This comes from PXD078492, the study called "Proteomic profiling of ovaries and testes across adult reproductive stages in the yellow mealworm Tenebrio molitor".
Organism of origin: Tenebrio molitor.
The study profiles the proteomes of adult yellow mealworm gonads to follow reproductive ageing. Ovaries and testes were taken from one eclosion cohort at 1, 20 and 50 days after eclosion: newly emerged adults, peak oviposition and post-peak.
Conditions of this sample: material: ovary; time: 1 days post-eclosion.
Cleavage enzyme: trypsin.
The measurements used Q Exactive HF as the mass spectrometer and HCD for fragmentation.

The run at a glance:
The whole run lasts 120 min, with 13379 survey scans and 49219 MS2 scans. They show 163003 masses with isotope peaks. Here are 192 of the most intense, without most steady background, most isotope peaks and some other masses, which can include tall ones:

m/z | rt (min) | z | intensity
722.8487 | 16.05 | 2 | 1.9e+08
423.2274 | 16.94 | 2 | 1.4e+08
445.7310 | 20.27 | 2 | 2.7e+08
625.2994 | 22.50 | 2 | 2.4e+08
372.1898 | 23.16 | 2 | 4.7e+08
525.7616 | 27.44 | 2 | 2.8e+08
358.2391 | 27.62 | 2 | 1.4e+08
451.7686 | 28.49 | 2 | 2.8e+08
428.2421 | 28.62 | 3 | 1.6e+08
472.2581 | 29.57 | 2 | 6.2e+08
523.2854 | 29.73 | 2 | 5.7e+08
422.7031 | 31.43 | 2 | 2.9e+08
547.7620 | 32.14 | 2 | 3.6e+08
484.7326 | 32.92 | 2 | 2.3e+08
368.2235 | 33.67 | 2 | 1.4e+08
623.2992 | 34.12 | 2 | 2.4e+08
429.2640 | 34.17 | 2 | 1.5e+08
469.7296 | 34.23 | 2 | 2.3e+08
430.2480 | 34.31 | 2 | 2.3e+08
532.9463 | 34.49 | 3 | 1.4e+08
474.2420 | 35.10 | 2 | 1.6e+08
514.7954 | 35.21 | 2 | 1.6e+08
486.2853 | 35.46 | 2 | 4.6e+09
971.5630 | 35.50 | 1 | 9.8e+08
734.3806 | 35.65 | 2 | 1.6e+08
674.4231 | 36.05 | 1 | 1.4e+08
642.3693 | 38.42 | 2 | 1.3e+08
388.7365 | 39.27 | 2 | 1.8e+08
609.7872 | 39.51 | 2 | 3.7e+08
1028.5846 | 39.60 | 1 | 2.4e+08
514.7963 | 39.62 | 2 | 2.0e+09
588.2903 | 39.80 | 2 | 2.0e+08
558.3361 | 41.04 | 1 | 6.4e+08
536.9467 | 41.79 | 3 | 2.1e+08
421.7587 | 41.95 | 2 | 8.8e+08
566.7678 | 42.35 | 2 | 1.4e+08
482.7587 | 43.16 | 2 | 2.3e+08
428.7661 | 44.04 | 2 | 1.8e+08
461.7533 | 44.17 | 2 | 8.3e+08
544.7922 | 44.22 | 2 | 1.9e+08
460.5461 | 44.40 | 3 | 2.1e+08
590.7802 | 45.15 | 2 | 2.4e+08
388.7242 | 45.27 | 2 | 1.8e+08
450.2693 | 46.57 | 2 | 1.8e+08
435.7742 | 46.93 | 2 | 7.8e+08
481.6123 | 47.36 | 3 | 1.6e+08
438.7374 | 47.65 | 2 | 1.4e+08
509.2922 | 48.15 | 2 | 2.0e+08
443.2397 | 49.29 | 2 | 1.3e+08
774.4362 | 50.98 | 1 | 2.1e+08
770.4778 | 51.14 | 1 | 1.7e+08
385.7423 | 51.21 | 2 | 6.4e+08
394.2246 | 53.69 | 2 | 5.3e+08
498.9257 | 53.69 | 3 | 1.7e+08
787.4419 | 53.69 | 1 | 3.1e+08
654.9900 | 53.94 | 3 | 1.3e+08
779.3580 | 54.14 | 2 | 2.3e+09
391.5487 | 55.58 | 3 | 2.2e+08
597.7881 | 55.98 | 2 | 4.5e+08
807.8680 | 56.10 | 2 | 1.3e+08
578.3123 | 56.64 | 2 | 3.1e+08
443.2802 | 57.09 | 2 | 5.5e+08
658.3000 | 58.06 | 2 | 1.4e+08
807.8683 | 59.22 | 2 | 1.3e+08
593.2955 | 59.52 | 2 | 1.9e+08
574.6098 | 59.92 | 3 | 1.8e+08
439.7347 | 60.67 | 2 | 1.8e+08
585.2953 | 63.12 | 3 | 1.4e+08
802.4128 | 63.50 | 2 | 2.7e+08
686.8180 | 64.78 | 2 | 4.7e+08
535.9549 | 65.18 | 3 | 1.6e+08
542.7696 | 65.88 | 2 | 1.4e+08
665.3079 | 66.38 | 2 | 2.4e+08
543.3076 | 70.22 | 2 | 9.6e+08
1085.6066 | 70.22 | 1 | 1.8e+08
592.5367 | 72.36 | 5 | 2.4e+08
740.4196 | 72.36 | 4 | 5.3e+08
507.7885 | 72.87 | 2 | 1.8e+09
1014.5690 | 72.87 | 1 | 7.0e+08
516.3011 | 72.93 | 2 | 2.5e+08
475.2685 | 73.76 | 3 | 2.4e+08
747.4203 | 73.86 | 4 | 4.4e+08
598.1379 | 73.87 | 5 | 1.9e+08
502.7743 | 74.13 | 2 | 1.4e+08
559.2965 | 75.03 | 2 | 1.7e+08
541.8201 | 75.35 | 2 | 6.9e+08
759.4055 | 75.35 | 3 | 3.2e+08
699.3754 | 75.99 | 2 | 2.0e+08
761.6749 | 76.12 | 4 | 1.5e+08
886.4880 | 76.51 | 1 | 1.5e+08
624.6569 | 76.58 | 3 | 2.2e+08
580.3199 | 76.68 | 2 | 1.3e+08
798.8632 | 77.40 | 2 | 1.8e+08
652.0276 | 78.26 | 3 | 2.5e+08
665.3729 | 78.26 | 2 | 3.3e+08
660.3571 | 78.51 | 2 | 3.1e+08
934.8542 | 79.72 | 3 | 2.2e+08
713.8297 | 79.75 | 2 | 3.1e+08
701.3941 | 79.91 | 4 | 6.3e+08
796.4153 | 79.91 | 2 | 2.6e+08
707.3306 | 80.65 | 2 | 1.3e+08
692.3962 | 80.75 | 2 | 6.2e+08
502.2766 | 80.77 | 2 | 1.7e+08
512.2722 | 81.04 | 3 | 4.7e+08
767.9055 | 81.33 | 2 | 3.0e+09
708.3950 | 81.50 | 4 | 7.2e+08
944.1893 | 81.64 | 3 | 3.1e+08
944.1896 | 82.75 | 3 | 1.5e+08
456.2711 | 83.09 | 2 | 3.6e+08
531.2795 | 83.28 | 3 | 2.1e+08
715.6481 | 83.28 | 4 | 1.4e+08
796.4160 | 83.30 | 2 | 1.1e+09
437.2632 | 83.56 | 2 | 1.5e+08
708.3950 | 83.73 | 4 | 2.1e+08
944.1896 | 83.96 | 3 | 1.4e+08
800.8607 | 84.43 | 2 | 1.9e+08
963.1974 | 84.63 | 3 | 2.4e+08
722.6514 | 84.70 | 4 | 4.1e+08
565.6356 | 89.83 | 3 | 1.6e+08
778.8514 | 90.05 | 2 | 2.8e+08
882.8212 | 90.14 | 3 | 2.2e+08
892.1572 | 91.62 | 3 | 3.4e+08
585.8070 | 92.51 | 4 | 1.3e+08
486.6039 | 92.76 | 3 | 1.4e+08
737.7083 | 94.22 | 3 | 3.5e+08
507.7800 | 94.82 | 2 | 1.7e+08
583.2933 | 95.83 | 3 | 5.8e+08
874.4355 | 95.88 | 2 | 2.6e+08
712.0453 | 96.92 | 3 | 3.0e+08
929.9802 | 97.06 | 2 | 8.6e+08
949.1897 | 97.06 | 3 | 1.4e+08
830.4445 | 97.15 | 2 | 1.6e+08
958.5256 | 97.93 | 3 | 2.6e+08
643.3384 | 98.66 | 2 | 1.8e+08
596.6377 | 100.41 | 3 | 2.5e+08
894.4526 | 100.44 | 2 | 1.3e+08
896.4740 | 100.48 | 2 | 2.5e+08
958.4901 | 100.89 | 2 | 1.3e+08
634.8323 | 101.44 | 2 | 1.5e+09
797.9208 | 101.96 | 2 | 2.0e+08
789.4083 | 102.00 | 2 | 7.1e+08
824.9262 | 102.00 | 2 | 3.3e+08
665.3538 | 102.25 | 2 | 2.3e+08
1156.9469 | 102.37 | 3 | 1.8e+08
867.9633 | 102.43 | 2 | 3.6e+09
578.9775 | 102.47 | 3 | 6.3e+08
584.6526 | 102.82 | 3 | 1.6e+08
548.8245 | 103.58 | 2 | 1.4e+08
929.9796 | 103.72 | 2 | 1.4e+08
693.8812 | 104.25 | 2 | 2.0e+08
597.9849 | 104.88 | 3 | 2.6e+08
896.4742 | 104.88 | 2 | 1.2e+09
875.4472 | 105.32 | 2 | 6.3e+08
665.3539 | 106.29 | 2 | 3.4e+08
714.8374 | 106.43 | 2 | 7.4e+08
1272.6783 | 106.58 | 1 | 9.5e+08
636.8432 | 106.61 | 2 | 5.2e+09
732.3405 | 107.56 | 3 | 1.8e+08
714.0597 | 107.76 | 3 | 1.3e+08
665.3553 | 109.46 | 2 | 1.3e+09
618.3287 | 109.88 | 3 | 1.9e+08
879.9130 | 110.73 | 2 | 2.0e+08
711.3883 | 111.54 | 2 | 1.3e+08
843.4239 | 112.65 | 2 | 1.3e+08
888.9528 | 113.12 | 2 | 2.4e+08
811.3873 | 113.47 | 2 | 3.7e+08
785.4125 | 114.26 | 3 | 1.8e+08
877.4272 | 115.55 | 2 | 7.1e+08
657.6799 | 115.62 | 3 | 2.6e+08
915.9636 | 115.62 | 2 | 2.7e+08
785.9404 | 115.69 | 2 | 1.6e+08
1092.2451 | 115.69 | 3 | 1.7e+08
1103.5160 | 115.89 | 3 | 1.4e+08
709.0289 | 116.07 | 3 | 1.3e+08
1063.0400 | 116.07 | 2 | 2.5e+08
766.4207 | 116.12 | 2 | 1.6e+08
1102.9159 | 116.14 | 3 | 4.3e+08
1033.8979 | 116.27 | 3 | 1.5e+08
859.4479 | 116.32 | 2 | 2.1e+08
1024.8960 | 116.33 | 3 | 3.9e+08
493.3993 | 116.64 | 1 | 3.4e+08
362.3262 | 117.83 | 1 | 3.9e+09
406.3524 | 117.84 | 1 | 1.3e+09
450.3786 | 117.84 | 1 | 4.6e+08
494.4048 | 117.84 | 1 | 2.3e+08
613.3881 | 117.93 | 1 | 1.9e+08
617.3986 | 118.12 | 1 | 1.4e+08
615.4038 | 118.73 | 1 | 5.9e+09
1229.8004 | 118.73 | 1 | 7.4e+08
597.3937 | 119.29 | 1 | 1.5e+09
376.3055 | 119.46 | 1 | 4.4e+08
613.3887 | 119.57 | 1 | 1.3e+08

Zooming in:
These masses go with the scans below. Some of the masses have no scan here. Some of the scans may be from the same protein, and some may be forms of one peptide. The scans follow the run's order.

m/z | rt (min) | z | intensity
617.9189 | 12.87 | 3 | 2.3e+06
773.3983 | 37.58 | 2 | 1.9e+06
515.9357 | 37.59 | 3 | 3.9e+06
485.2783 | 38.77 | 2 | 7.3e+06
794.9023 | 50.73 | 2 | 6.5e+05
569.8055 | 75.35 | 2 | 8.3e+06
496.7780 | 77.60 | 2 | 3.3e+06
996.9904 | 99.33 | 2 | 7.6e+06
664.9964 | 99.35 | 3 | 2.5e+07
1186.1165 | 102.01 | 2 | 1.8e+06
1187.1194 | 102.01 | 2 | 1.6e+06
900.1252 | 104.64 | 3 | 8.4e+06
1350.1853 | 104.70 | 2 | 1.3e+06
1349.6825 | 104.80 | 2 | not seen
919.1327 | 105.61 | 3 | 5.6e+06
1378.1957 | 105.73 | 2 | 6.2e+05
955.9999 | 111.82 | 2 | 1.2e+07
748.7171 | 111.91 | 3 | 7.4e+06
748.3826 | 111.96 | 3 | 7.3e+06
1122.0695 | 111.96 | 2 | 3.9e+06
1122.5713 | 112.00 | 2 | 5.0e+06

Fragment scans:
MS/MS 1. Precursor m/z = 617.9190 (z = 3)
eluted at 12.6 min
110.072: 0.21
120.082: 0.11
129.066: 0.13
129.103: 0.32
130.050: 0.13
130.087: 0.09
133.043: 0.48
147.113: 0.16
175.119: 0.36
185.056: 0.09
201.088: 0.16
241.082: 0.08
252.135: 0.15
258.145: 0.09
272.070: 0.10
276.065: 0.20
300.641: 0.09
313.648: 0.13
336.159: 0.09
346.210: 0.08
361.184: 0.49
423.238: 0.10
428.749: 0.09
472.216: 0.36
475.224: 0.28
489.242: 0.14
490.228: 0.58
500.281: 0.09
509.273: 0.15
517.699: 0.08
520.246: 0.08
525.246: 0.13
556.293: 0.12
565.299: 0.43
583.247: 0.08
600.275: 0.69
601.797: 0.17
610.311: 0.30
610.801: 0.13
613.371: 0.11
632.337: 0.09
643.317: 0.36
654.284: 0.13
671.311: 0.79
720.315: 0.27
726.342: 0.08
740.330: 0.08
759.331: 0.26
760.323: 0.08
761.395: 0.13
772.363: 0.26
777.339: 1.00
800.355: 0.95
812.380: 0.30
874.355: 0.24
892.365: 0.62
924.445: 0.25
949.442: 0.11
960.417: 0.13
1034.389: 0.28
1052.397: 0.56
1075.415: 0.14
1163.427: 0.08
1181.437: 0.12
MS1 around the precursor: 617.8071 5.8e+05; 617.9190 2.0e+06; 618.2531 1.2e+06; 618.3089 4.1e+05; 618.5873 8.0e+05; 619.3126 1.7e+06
Peak assignments:
175.12  y1 +R
361.18  y3 +GE
490.23  y4 +E
720.32  y6 +TE
777.34  y7 +G
892.37  y8 +D
1052.40  y9 +C(cam)
1181.44  y10 +E
472.22  b4
600.28  b5 +Q
300.64  b5++
671.31  b6 +A
336.16  b6++
800.36  b7 +E
1075.42  b9 +C(cam)D
759.33  y7-H2O
874.36  y8-H2O
1034.39  y9-H2O
517.70  y9-H2O++
1163.43  y10-H2O
583.25  b5-NH3
654.28  b6-NH3
643.32  a6
772.36  a7
201.09  internal-AE
276.07  internal-C(cam)D
133.04  imm(C(cam))
Plausible peptides: {"GREEQAEC(cam)DGTEEGER": 0.98}

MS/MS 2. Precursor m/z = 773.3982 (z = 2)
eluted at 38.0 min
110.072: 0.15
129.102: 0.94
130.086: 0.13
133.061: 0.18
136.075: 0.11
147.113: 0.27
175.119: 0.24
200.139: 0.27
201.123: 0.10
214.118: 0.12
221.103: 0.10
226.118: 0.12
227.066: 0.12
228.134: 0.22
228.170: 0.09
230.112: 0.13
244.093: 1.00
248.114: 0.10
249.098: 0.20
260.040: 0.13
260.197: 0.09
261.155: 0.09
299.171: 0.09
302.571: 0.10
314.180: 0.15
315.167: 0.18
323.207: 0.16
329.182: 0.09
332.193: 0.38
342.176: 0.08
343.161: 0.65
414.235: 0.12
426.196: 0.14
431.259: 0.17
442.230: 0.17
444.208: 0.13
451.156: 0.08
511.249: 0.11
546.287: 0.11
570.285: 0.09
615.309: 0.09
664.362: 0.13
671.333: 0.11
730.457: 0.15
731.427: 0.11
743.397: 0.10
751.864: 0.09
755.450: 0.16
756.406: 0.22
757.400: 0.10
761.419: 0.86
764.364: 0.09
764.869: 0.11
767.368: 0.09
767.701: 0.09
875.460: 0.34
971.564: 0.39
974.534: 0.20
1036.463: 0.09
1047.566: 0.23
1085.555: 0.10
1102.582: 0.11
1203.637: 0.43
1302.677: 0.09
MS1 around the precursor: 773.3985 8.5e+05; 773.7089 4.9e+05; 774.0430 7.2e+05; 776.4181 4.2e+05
Peak assignments:
147.11  y1 +K
664.36  y5
761.42  y6 +P
875.46  y7 +N
974.53  y8 +V
1102.58  y9 +Q
1203.64  y10 +T
244.09  b2 +DQ
343.16  b3 +V
444.21  b4 +T
671.33  b6 +QV
129.10  y1-H2O
130.09  y1-NH3
1085.56  y9-NH3
227.07  b2-NH3
426.20  b4-H2O
767.37  b7-H2O
315.17  a3
200.14  internal-QV-CO
201.12  internal-VT
214.12  internal-VN
228.13  internal-QV
230.11  internal-TQ
323.21  internal-PPK
329.18  internal-QVT
342.18  internal-QVN
615.31  internal-PPKYE
136.08  imm(Y)
Plausible peptides: {"DQVTQVNPPKYEK": 0.99}

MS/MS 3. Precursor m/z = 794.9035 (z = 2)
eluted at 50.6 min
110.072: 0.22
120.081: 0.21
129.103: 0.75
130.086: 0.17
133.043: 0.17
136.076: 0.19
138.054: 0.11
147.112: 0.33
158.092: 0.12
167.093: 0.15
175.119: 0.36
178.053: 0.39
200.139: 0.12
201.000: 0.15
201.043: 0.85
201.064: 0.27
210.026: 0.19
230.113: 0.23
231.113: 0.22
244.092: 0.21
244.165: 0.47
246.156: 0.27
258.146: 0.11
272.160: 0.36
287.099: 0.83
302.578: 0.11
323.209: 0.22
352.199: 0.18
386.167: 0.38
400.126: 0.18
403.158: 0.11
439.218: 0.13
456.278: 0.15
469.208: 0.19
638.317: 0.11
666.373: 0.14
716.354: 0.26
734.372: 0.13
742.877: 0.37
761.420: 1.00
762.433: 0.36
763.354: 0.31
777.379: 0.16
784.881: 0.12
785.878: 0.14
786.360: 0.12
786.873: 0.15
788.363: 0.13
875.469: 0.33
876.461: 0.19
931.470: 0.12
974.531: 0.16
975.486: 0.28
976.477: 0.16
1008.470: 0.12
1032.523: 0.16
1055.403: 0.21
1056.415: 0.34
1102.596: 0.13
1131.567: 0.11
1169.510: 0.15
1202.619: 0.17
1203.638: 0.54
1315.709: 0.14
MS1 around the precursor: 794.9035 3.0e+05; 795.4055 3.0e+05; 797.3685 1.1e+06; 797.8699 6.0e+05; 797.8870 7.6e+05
Against scan 2, this peptide measures about 43.01 Da heavier. The peaks in common include scan 2's y1, y6, y7, y8, y9 and y10. Shifted by that mass: scan 2's b2 to 287.10, b3 to 386.17.
Peak assignments:
147.11  y1 +K
439.22  y3 +YE
761.42  y6 +PPK
875.47  y7 +N
974.53  y8 +V
1102.60  y9 +Q
1203.64  y10 +T
287.10  b2 +(carb)-DQ
386.17  b3 +V
129.10  y1-H2O
130.09  y1-NH3
258.15  y2-H2O
469.21  b4-H2O
323.21  internal-PPK
136.08  imm(Y)
Plausible peptides: {"(carb)-DQVTQVNPPKYEK": 0.75, "anything else": 0.25}

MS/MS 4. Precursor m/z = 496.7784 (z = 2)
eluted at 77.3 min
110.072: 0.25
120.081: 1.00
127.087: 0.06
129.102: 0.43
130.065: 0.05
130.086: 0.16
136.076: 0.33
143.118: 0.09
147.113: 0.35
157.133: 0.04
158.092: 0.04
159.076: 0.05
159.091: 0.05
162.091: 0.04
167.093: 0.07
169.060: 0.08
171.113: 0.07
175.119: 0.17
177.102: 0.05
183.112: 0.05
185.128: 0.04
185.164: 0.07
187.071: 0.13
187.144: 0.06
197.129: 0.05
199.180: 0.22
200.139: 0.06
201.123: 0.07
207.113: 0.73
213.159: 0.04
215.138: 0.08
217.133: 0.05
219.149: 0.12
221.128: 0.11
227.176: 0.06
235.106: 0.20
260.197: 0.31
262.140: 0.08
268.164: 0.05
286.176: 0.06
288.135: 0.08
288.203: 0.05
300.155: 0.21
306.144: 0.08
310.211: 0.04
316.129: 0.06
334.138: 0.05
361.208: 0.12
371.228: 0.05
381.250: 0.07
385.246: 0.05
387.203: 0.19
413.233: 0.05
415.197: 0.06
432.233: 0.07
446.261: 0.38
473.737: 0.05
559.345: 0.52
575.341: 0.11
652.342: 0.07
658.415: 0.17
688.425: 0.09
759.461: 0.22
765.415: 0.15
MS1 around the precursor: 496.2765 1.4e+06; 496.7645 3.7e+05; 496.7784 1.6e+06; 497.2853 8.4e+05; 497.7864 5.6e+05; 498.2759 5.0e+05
Peak assignments:
147.11  y1 +K
260.20  y2 +I
446.26  y4 +GE
559.35  y5 +L
658.42  y6 +V
187.07  b2 +EG
334.14  b3 +F
129.10  y1-H2O
130.09  y1-NH3
371.23  y3-H2O
169.06  b2-H2O
316.13  b3-H2O
415.20  b4-H2O
159.08  a2
306.14  a3
300.16  internal-LGE
120.08  imm(F)
Plausible peptides: {"EGFVLGEIK via the M+1 peak": 0.99}

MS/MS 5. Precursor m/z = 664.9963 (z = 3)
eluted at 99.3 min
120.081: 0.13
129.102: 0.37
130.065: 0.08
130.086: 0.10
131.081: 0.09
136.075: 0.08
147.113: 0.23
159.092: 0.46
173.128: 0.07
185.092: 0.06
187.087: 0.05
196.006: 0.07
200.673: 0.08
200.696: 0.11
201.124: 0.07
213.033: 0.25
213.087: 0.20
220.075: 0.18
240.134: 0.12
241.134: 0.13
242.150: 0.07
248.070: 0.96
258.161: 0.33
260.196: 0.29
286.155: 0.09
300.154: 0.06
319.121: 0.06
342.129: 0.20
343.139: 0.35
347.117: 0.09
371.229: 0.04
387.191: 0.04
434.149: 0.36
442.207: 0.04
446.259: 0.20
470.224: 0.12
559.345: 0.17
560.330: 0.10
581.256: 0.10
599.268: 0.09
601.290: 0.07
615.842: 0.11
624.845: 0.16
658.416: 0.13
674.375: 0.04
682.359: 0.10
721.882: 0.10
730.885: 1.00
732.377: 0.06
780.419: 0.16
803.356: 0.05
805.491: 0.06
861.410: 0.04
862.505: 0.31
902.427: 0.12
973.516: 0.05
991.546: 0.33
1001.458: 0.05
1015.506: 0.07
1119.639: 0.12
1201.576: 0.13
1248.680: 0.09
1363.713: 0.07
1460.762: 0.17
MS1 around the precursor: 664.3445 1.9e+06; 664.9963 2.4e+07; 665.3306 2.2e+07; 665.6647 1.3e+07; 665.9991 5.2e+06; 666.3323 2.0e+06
Peak assignments:
147.11  y1 +K
260.20  y2 +I
446.26  y4 +GE
559.35  y5 +L
658.42  y6 +V
862.51  y8 +GF
991.55  y9 +E
1119.64  y10 +K
1248.68  y11 +E
624.85  y11++
1363.71  y12 +D
682.36  y12++
1460.76  y13 +P
730.89  y13++
780.42  y14++ +V
248.07  b2 +SC(cam)
434.15  b3 +W
129.10  y1-H2O
130.09  y1-NH3
371.23  y3-H2O
615.84  y11-H2O++
721.88  y13-H2O++
220.08  a2
185.09  internal-PD-CO
213.09  internal-PD
258.16  internal-WV-CO
286.16  internal-WV
300.15  internal-LGE
319.12  internal-C(cam)W-CO
342.13  internal-PDE
347.12  internal-C(cam)W
470.22  internal-PDEK
599.27  internal-PDEKE
120.08  imm(F)
159.09  imm(W)
Plausible peptides: {"SC(cam)WVPDEKEGFVLGEIK": 0.99}

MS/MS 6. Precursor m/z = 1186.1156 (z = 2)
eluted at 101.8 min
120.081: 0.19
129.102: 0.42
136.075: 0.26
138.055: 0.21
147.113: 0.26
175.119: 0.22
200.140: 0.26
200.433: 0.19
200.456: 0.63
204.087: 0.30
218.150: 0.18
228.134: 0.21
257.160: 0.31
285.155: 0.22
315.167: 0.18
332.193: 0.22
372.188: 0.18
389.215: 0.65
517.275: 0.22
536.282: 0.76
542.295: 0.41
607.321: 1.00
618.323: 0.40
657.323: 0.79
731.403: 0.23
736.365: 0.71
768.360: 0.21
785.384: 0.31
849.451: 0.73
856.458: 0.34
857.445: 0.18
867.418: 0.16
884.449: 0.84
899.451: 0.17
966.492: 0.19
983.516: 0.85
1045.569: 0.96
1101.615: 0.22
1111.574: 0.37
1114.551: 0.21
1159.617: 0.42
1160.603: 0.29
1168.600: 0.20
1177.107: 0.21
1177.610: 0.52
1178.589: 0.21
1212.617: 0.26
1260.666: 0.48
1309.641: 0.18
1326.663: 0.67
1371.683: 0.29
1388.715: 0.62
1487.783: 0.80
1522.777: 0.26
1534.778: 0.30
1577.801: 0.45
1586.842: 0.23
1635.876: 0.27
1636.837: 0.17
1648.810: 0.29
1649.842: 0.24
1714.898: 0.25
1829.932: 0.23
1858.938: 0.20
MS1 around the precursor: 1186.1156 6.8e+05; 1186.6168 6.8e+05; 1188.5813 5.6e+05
Peak assignments:
147.11  y1 +K
218.15  y2 +A
332.19  y3 +N
389.22  y4 +G
536.28  y5 +F
607.32  y6 +A
736.37  y7 +E
849.45  y8 +L
1045.57  y10 +PV
1159.62  y11 +N
1260.67  y12 +T
1388.72  y13 +Q
1487.78  y14 +V
1586.84  y15 +V
1714.90  y16 +Q
1829.93  y17 +D
542.30  b5
657.32  b6 +D
785.38  b7 +Q
884.45  b8 +V
983.52  b9 +V
1111.57  b10 +Q
1212.62  b11 +T
1326.66  b12 +N
1522.78  b14 +PV
1635.88  b15 +L
129.10  y1-H2O
200.14  y2-H2O
315.17  y3-NH3
372.19  y4-NH3
1371.68  y13-NH3
768.36  b7-NH3
867.42  b8-NH3
966.49  b9-NH3
1309.64  b12-NH3
856.46  a8
1177.11  p-H2O++
1177.61  p-NH3++
228.13  internal-NL
285.16  internal-GNL
120.08  imm(F)
Plausible peptides: {"KGNLEDQVVQTNPVLEAFGNAK": 0.99}

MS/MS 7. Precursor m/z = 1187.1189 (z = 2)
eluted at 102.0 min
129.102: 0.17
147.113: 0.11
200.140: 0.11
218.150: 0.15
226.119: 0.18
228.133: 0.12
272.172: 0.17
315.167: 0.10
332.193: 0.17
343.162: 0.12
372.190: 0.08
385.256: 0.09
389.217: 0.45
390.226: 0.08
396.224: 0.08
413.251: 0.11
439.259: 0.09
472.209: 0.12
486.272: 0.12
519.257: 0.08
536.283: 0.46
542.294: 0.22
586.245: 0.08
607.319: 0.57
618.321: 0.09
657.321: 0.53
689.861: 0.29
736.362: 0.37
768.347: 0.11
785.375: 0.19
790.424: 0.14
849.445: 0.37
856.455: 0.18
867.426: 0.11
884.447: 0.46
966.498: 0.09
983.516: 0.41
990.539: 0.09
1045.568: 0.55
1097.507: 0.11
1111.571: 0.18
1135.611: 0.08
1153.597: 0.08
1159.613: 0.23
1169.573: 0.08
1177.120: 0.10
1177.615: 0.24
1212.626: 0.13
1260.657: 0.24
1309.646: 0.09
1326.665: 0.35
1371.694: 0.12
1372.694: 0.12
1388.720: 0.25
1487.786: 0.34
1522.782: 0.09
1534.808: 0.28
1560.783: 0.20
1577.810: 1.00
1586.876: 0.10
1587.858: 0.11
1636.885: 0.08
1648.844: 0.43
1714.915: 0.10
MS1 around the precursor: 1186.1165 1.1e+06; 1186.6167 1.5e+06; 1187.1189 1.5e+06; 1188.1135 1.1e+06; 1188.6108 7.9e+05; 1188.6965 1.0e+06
Peak assignments:
147.11  y1 +K
218.15  y2 +A
332.19  y3 +N
389.22  y4 +G
536.28  y5 +F
607.32  y6 +A
736.36  y7 +E
849.45  y8 +L
1045.57  y10 +PV
1159.61  y11 +N
1260.66  y12 +T
1388.72  y13 +Q
1487.79  y14 +V
1714.92  y16 +QV
413.25  b4
542.29  b5 +E
657.32  b6 +D
785.38  b7 +Q
884.45  b8 +V
983.52  b9 +V
1111.57  b10 +Q
1212.63  b11 +T
1326.67  b12 +N
1522.78  b14 +PV
129.10  y1-H2O
200.14  y2-H2O
315.17  y3-NH3
372.19  y4-NH3
519.26  y5-NH3
1371.69  y13-NH3
396.22  b4-NH3
768.35  b7-NH3
867.43  b8-NH3
966.50  b9-NH3
1309.65  b12-NH3
272.17  a3
385.26  a4
856.46  a8
1177.12  p-H2O++
1177.62  p-NH3++
228.13  internal-NL
343.16  internal-DQV
439.26  internal-PVLE
1372.69  y13-NH3 isotope
Plausible peptides: {"KGNLEDQVVQTNPVLEAFGNAK via the M+2 peak": 0.99}

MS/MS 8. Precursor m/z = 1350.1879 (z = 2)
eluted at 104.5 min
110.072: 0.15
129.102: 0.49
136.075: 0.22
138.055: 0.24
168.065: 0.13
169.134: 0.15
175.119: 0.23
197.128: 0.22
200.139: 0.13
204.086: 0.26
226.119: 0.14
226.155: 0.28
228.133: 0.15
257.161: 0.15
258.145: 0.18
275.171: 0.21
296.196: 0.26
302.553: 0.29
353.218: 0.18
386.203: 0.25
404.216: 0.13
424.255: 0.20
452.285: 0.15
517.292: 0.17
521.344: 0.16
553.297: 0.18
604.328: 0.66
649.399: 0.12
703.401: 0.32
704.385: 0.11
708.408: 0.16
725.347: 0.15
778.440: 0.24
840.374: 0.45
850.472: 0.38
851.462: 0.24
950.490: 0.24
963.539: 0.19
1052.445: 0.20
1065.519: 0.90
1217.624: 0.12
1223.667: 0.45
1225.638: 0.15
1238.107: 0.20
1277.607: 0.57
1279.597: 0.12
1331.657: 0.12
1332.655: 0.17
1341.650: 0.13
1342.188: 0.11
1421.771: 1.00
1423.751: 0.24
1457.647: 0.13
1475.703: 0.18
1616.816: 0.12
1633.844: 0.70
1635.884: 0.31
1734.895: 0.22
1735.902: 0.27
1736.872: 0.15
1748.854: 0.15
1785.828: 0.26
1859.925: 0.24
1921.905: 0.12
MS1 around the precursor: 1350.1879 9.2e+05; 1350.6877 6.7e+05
Peak assignments:
275.17  y2 +QK
404.22  y3 +E
517.29  y4 +L
604.33  y5 +S
703.40  y6 +V
850.47  y7 +F
963.54  y8 +L
1223.67  y10 +PY
1421.77  y12 +PT
1633.84  y14 +PD
1748.85  y15 +D
226.16  b2 +PK
521.34  b5 +PVV
649.40  b6 +Q
778.44  b7 +E
950.49  b9 +GD
1065.52  b10 +D
1277.61  b12 +PD
1475.70  b14 +PT
129.10  y1-H2O
257.16  y2-H2O
258.15  y2-NH3
386.20  y3-H2O
1616.82  y14-NH3
169.13  internal-PV-CO
197.13  internal-PV
200.14  internal-VQ-CO
228.13  internal-VQ
296.20  internal-PVV
424.26  internal-PVVQ
553.30  internal-PVVQE
136.08  imm(Y)
Plausible peptides: {"PKPVVQEGDDPDPTPYLFVSLEQK via the M+1 peak": 0.99}

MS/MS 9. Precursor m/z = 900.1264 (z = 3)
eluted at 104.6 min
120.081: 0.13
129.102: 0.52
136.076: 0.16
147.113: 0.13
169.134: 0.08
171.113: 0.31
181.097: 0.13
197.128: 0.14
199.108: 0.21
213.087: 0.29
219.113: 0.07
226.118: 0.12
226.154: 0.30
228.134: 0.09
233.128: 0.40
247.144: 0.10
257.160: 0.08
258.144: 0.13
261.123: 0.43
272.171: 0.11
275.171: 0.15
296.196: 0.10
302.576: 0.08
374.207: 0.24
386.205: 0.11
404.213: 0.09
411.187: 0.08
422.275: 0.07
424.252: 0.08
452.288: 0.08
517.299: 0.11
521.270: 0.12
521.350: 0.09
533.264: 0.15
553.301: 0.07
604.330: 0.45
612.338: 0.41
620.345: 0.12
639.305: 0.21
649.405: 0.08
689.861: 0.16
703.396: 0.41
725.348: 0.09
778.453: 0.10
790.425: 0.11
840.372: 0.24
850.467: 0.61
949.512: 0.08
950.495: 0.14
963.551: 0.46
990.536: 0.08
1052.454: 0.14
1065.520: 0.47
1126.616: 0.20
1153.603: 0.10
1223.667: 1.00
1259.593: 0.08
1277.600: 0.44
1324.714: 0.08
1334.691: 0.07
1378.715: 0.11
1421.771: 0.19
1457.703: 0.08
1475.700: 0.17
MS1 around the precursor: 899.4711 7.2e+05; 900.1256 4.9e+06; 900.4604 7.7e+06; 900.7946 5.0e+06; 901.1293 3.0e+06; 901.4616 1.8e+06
Peak assignments:
147.11  y1 +K
275.17  y2 +Q
404.21  y3 +E
517.30  y4 +L
604.33  y5 +S
703.40  y6 +V
850.47  y7 +F
963.55  y8 +L
1126.62  y9 +Y
1223.67  y10 +P
612.34  y10++
1324.71  y11 +T
1421.77  y12 +P
226.15  b2 +PK
422.28  b4 +PV
521.35  b5 +V
649.41  b6 +Q
950.50  b9 +EGD
1065.52  b10 +D
533.26  b10++
1277.60  b12 +PD
639.31  b12++
1475.70  b14 +PT
129.10  y1-H2O
257.16  y2-H2O
258.14  y2-NH3
386.21  y3-H2O
1259.59  b12-H2O
1457.70  b14-H2O
169.13  internal-PV-CO
171.11  internal-PT-CO
181.10  internal-PT-H2O
197.13  internal-PV
199.11  internal-PT
213.09  internal-DP
228.13  internal-VQ
233.13  internal-PY-CO
247.14  internal-FV
261.12  internal-PY
296.20  internal-PVV
374.21  internal-PYL
411.19  internal-PDPT
424.25  internal-PVVQ
553.30  internal-PVVQE
620.35  internal-PYLFV
120.08  imm(F)
136.08  imm(Y)
Plausible peptides: {"PKPVVQEGDDPDPTPYLFVSLEQK": 0.99}

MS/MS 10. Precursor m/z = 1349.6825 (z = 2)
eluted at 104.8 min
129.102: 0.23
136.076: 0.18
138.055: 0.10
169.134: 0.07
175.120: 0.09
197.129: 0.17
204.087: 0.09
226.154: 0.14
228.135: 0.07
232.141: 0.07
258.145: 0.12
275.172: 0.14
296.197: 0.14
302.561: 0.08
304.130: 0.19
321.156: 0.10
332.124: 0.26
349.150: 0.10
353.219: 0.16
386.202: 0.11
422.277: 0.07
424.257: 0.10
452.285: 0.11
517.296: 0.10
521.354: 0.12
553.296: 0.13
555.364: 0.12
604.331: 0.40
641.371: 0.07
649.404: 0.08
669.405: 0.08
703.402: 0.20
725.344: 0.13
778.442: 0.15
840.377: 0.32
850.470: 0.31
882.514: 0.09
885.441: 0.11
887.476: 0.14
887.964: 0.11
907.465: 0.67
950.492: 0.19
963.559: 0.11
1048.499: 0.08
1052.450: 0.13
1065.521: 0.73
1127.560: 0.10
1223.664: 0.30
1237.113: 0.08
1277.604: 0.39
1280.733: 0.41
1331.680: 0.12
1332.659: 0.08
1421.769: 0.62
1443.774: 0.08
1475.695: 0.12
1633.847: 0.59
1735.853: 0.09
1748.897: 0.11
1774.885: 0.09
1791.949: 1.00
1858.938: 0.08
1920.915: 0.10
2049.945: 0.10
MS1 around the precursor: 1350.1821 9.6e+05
The same neutral mass as scan 9, in a different charge state and at about the same time. Recurring here: that scan's y2, y4, y5, y6, y7, y8, y10 and y12.
Peak assignments:
275.17  y2 +QK
517.30  y4 +LE
604.33  y5 +S
703.40  y6 +V
850.47  y7 +F
963.56  y8 +L
1223.66  y10 +PY
1421.77  y12 +PT
1633.85  y14 +PD
1748.90  y15 +D
1920.92  y17 +GD
2049.95  y18 +E
1237.11  y22++
226.15  b2 +PK
422.28  b4 +PV
521.35  b5 +V
649.40  b6 +Q
778.44  b7 +E
950.49  b9 +GD
1065.52  b10 +D
1277.60  b12 +PD
1475.70  b14 +PT
129.10  y1-H2O
258.15  y2-NH3
386.20  y3-H2O
1048.50  b10-NH3
169.13  internal-PV-CO
197.13  internal-PV
228.14  internal-VQ
296.20  internal-PVV
424.26  internal-PVVQ
553.30  internal-PVVQE
136.08  imm(Y)
Plausible peptides: {"PKPVVQEGDDPDPTPYLFVSLEQK": 0.99}

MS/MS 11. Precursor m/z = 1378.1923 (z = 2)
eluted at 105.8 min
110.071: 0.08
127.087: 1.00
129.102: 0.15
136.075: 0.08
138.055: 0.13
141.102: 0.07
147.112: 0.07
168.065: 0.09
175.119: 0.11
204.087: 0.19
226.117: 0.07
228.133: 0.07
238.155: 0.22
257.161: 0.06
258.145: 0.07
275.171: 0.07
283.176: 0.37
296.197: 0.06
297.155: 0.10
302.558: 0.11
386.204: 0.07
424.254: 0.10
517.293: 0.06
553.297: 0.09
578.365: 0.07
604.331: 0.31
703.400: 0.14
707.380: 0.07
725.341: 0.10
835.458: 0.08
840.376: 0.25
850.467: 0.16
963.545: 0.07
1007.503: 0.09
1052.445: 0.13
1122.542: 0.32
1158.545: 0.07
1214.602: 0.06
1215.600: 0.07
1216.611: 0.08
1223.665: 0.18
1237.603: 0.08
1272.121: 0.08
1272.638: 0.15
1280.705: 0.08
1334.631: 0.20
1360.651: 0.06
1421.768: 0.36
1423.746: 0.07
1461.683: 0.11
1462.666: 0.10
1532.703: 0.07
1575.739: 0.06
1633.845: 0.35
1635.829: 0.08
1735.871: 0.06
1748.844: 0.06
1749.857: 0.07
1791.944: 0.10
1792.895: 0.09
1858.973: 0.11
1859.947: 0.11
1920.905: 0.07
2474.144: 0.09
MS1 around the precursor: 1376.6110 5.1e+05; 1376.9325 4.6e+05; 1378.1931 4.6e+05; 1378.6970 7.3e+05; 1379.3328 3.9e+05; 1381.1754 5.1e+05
Compared with scan 9, the neutral mass is about 57.01 Da heavier. The peaks in common include scan 9's y2, y4, y5, y6, y7, y8, y10 and y12. Moved by the same mass: scan 9's b5 to 578.37, b9 to 1007.50, b10 to 1122.54, b12 to 1334.63, b14 to 1532.70.
Peak assignments:
147.11  y1 +K
275.17  y2 +Q
517.29  y4 +LE
604.33  y5 +S
703.40  y6 +V
850.47  y7 +F
963.55  y8 +L
1223.67  y10 +PY
1421.77  y12 +PT
1633.85  y14 +PD
1748.84  y15 +D
1920.91  y17 +GD
283.18  b2 +(cam)-PK
578.37  b5 +PVV
835.46  b7 +QE
1007.50  b9 +GD
1122.54  b10 +D
1334.63  b12 +PD
1532.70  b14 +PT
129.10  y1-H2O
257.16  y2-H2O
258.15  y2-NH3
386.20  y3-H2O
127.09  a1
228.13  internal-VQ
296.20  internal-PVV
424.25  internal-PVVQ
553.30  internal-PVVQE
136.08  imm(Y)
1749.86  y15 isotope
Plausible peptides: {"(cam)-PKPVVQEGDDPDPTPYLFVSLEQK": 0.65, "PK(cam)PVVQEGDDPDPTPYLFVSLEQK": 0.05, "anything else": 0.30}
The site of the modification is ambiguous.

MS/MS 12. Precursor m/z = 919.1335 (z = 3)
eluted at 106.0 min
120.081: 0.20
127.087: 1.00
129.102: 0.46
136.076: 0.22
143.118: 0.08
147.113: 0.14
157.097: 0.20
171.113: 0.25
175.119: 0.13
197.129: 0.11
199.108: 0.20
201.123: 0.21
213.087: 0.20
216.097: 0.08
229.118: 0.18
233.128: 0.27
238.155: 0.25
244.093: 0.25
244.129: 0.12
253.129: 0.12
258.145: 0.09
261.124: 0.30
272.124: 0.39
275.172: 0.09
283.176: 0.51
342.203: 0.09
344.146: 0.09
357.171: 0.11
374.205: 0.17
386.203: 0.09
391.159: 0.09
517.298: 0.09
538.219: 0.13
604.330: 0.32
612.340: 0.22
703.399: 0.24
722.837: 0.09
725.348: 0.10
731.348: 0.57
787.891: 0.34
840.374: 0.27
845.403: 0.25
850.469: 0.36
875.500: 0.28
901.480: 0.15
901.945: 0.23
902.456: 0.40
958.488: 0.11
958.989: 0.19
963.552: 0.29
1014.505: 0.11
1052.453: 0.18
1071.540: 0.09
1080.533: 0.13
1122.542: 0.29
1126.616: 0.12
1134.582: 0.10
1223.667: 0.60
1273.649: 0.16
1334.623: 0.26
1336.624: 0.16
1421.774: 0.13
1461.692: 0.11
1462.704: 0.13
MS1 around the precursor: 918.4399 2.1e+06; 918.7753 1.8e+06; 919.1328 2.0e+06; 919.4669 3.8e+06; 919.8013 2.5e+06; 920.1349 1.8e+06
Peak assignments:
147.11  y1 +K
275.17  y2 +Q
517.30  y4 +LE
604.33  y5 +S
703.40  y6 +V
850.47  y7 +F
963.55  y8 +L
1126.62  y9 +Y
1223.67  y10 +P
612.34  y10++
1421.77  y12 +PT
283.18  b2 +(cam)-PK
1122.54  b10
1334.62  b12 +PD
129.10  y1-H2O
258.15  y2-NH3
386.20  y3-H2O
127.09  a1
374.21  internal-PYL
120.08  imm(F)
136.08  imm(Y)
Plausible peptides: {"(cam)-PKPVVQEGDDPDPTPYLFVSLEQK": 0.45, "PK(cam)PVVQEGDDPDPTPYLFVSLEQK": 0.15, "anything else": 0.40}
The site of the modification is ambiguous.

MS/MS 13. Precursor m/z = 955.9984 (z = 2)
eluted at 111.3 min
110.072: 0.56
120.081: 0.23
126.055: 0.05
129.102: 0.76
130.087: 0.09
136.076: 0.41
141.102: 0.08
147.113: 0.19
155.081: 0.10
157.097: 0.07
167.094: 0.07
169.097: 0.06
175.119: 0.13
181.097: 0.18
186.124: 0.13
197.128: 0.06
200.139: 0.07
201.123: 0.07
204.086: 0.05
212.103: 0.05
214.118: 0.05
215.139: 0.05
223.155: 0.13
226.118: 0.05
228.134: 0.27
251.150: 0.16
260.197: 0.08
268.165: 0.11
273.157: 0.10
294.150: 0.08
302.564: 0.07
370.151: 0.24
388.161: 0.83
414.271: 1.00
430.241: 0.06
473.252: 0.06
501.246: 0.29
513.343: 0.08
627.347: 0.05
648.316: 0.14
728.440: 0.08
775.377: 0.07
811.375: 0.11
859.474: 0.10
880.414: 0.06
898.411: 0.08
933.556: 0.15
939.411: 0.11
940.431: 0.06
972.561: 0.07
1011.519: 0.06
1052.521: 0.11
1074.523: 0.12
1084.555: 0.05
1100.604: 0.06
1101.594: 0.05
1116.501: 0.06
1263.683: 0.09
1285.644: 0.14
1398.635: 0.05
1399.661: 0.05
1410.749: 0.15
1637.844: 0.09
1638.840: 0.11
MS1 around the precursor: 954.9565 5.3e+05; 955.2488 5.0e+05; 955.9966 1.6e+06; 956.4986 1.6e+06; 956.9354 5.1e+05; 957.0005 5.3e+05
Peak assignments:
147.11  y1 +K
260.20  y2 +L
414.27  y4 +PG
513.34  y5 +V
728.44  y8 +SGA
859.47  y9 +M
430.24  y9++
972.56  y10 +I
1100.60  y11 +Q
1263.68  y12 +Y
1410.75  y13 +F
388.16  b3 +SYH
501.25  b4 +I
648.32  b5 +F
811.38  b6 +Y
1052.52  b8 +QI
1398.64  b12
129.10  y1-H2O
130.09  y1-NH3
370.15  b3-H2O
473.25  a4
155.08  internal-PG
197.13  internal-VP
223.16  internal-HI-CO
228.13  internal-GAV
251.15  internal-HI
268.17  internal-AVP
110.07  imm(H)
120.08  imm(F)
136.08  imm(Y)
Plausible peptides: {"SYHIFYQIMSGAVPGLK": 0.99}

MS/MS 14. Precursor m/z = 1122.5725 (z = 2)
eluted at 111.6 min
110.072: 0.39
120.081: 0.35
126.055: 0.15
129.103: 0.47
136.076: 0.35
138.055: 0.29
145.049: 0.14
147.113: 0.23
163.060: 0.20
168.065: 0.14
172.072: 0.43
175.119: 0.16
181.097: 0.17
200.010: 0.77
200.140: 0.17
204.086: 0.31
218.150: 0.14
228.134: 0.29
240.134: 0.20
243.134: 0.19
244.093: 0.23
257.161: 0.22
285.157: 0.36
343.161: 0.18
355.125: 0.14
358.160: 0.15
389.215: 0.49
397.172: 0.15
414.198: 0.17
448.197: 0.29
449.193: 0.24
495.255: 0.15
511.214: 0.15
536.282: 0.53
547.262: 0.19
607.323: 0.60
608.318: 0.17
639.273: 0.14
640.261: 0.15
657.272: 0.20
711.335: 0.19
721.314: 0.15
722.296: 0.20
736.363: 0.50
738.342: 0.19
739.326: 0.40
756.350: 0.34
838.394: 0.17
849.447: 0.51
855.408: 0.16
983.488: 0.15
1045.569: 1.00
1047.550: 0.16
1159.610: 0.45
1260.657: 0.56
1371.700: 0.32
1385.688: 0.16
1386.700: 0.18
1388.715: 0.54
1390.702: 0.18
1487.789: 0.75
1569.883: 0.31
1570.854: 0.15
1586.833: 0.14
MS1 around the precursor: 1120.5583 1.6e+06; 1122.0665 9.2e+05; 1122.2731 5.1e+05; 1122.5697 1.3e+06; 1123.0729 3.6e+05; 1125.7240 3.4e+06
Peak assignments:
147.11  y1 +K
218.15  y2 +A
389.22  y4 +GN
536.28  y5 +F
607.32  y6 +A
736.36  y7 +E
849.45  y8 +L
1045.57  y10 +PV
1159.61  y11 +N
1260.66  y12 +T
1388.72  y13 +Q
1487.79  y14 +V
172.07  b2 +GN
285.16  b3 +L
414.20  b4 +E
756.35  b7 +DQV
983.49  b9 +VQ
129.10  y1-H2O
200.14  y2-H2O
1371.70  y13-NH3
397.17  b4-NH3
511.21  b5-H2O
639.27  b6-H2O
640.26  b6-NH3
738.34  b7-H2O
739.33  b7-NH3
838.39  b8-NH3
257.16  a3
228.13  internal-NL
243.13  internal-LE
244.09  internal-DQ
343.16  internal-DQV
358.16  internal-LED
120.08  imm(F)
Plausible peptides: {"GNLEDQVVQTNPVLEAFGNAK via the M+1 peak": 0.99}

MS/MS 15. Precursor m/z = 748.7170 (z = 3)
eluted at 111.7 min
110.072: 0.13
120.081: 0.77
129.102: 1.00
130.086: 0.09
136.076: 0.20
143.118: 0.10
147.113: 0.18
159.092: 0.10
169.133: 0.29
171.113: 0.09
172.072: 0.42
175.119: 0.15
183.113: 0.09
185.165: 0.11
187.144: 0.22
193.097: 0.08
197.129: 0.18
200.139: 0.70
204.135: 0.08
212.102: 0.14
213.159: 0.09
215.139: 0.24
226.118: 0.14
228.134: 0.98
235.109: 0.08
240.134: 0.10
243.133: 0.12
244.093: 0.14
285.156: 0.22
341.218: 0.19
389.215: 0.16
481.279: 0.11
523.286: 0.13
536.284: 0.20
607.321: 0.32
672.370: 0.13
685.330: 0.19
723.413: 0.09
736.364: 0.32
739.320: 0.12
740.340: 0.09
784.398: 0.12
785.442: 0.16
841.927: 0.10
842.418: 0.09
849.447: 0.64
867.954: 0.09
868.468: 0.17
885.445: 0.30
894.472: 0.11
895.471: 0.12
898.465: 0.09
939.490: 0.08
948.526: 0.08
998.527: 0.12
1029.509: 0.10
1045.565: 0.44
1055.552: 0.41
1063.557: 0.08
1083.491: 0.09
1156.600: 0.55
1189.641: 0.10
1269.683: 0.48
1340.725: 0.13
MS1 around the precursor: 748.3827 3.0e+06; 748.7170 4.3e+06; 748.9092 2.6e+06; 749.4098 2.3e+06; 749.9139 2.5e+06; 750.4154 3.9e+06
Peak assignments:
147.11  y1 +K
389.22  y4 +GNA
536.28  y5 +F
607.32  y6 +A
736.36  y7 +E
849.45  y8 +L
1045.57  y10 +PV
523.29  y10++
172.07  b2 +GN
285.16  b3 +L
129.10  y1-H2O
130.09  y1-NH3
200.14  y2-H2O
739.32  b7-NH3
120.08  imm(F)
Plausible peptides: {"GNLEDQVVQTNPVLEAFGNAK via the M+1 peak": 0.98}

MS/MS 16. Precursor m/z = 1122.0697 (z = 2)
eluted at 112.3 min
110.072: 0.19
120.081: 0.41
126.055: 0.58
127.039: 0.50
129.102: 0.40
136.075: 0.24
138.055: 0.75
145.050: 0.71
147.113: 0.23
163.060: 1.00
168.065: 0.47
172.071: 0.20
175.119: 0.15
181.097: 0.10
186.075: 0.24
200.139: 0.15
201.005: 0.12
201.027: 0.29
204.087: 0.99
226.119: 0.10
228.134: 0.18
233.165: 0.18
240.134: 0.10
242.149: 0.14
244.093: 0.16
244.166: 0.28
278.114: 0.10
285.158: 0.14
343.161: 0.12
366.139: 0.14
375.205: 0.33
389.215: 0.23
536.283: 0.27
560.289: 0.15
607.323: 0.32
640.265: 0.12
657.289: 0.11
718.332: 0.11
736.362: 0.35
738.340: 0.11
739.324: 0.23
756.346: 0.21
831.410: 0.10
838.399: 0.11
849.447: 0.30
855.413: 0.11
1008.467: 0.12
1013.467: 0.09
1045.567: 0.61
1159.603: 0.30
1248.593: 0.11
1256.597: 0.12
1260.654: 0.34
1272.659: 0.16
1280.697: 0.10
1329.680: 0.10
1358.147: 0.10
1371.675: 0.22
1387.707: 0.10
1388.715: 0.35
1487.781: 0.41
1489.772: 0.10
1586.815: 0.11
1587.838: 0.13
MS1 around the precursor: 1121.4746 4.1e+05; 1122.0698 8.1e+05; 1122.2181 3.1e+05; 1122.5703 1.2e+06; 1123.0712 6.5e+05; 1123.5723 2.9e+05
Against scan 6, this peptide measures about 128.09 Da lighter. The peaks in common include that scan's y6, y7, y8, y10, y11, y12, y13 and y14. Shifted by that mass: scan 6's b7 to 657.29 (b6 here), b8 to 756.35 (b7 here), b9 to 855.41 (b8 here).
Peak assignments:
147.11  y1 +K
389.22  y4 +GNA
536.28  y5 +F
607.32  y6 +A
736.36  y7 +E
849.45  y8 +L
1045.57  y10 +PV
1159.60  y11 +N
1260.65  y12 +T
1388.72  y13 +Q
1487.78  y14 +V
172.07  b2 +GN
285.16  b3 +L
657.29  b6 +EDQ
756.35  b7 +V
855.41  b8 +V
129.10  y1-H2O
200.14  y2-H2O
1371.68  y13-NH3
640.27  b6-NH3
738.34  b7-H2O
739.32  b7-NH3
838.40  b8-NH3
1489.77  b14-H2O
343.16  internal-DQV
120.08  imm(F)
Plausible peptides: {"GNLEDQVVQTNPVLEAFGNAK": 0.99}

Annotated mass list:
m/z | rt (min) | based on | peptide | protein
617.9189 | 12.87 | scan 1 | GREEQAEC(cam)DGTEEGER | Myosin heavy chain, muscle (A0A8J6HQ90)
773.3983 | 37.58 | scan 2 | DQVTQVNPPKYEK | Myosin heavy chain, muscle (A0A8J6HQ90)
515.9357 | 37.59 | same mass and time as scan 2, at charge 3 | DQVTQVNPPKYEK | Myosin heavy chain, muscle (A0A8J6HQ90)
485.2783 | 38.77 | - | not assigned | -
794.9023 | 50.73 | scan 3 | (carb)-DQVTQVNPPKYEK (uncertain) | Myosin heavy chain, muscle (A0A8J6HQ90), if the peptide is right
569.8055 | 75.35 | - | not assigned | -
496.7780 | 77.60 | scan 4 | EGFVLGEIK via the M+1 peak | Myosin heavy chain, muscle (A0A8J6HQ90)
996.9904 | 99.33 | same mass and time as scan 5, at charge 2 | SC(cam)WVPDEKEGFVLGEIK | Myosin heavy chain, muscle (A0A8J6HQ90)
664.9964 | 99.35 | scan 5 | SC(cam)WVPDEKEGFVLGEIK | Myosin heavy chain, muscle (A0A8J6HQ90)
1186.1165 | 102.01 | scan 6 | KGNLEDQVVQTNPVLEAFGNAK | Myosin heavy chain, muscle (A0A8J6HQ90)
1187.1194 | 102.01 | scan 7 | KGNLEDQVVQTNPVLEAFGNAK via the M+2 peak | Myosin heavy chain, muscle (A0A8J6HQ90)
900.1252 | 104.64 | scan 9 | PKPVVQEGDDPDPTPYLFVSLEQK | Myosin heavy chain, muscle (A0A8J6HQ90)
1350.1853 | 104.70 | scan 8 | PKPVVQEGDDPDPTPYLFVSLEQK via the M+1 peak | Myosin heavy chain, muscle (A0A8J6HQ90)
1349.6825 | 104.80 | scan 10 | PKPVVQEGDDPDPTPYLFVSLEQK | Myosin heavy chain, muscle (A0A8J6HQ90)
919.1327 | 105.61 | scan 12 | (cam)-PKPVVQEGDDPDPTPYLFVSLEQK (only a guess) | Myosin heavy chain, muscle (A0A8J6HQ90), if the peptide is right
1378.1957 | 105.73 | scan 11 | (cam)-PKPVVQEGDDPDPTPYLFVSLEQK (uncertain) | Myosin heavy chain, muscle (A0A8J6HQ90), if the peptide is right
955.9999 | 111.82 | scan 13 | SYHIFYQIMSGAVPGLK | Myosin heavy chain, muscle (A0A8J6HQ90)
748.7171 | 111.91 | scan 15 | GNLEDQVVQTNPVLEAFGNAK via the M+1 peak | Myosin heavy chain, muscle (A0A8J6HQ90)
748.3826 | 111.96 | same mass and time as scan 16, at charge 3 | GNLEDQVVQTNPVLEAFGNAK | Myosin heavy chain, muscle (A0A8J6HQ90)
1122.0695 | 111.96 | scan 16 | GNLEDQVVQTNPVLEAFGNAK | Myosin heavy chain, muscle (A0A8J6HQ90)
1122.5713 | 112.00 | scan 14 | GNLEDQVVQTNPVLEAFGNAK via the M+1 peak | Myosin heavy chain, muscle (A0A8J6HQ90)

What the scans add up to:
- Scans 1, 2, 4, 5, 6, 7, 8, 9, 10, 13, 14, 15 and 16: 8 peptides of Myosin heavy chain, muscle (GEV33_005107, A0A8J6HQ90). These scans cover residues 2-25, 38-54, 124-136, 296-317, 365-381 and 505-520 of its 2370 residues. Scans 3, 11 and 12 may belong here too.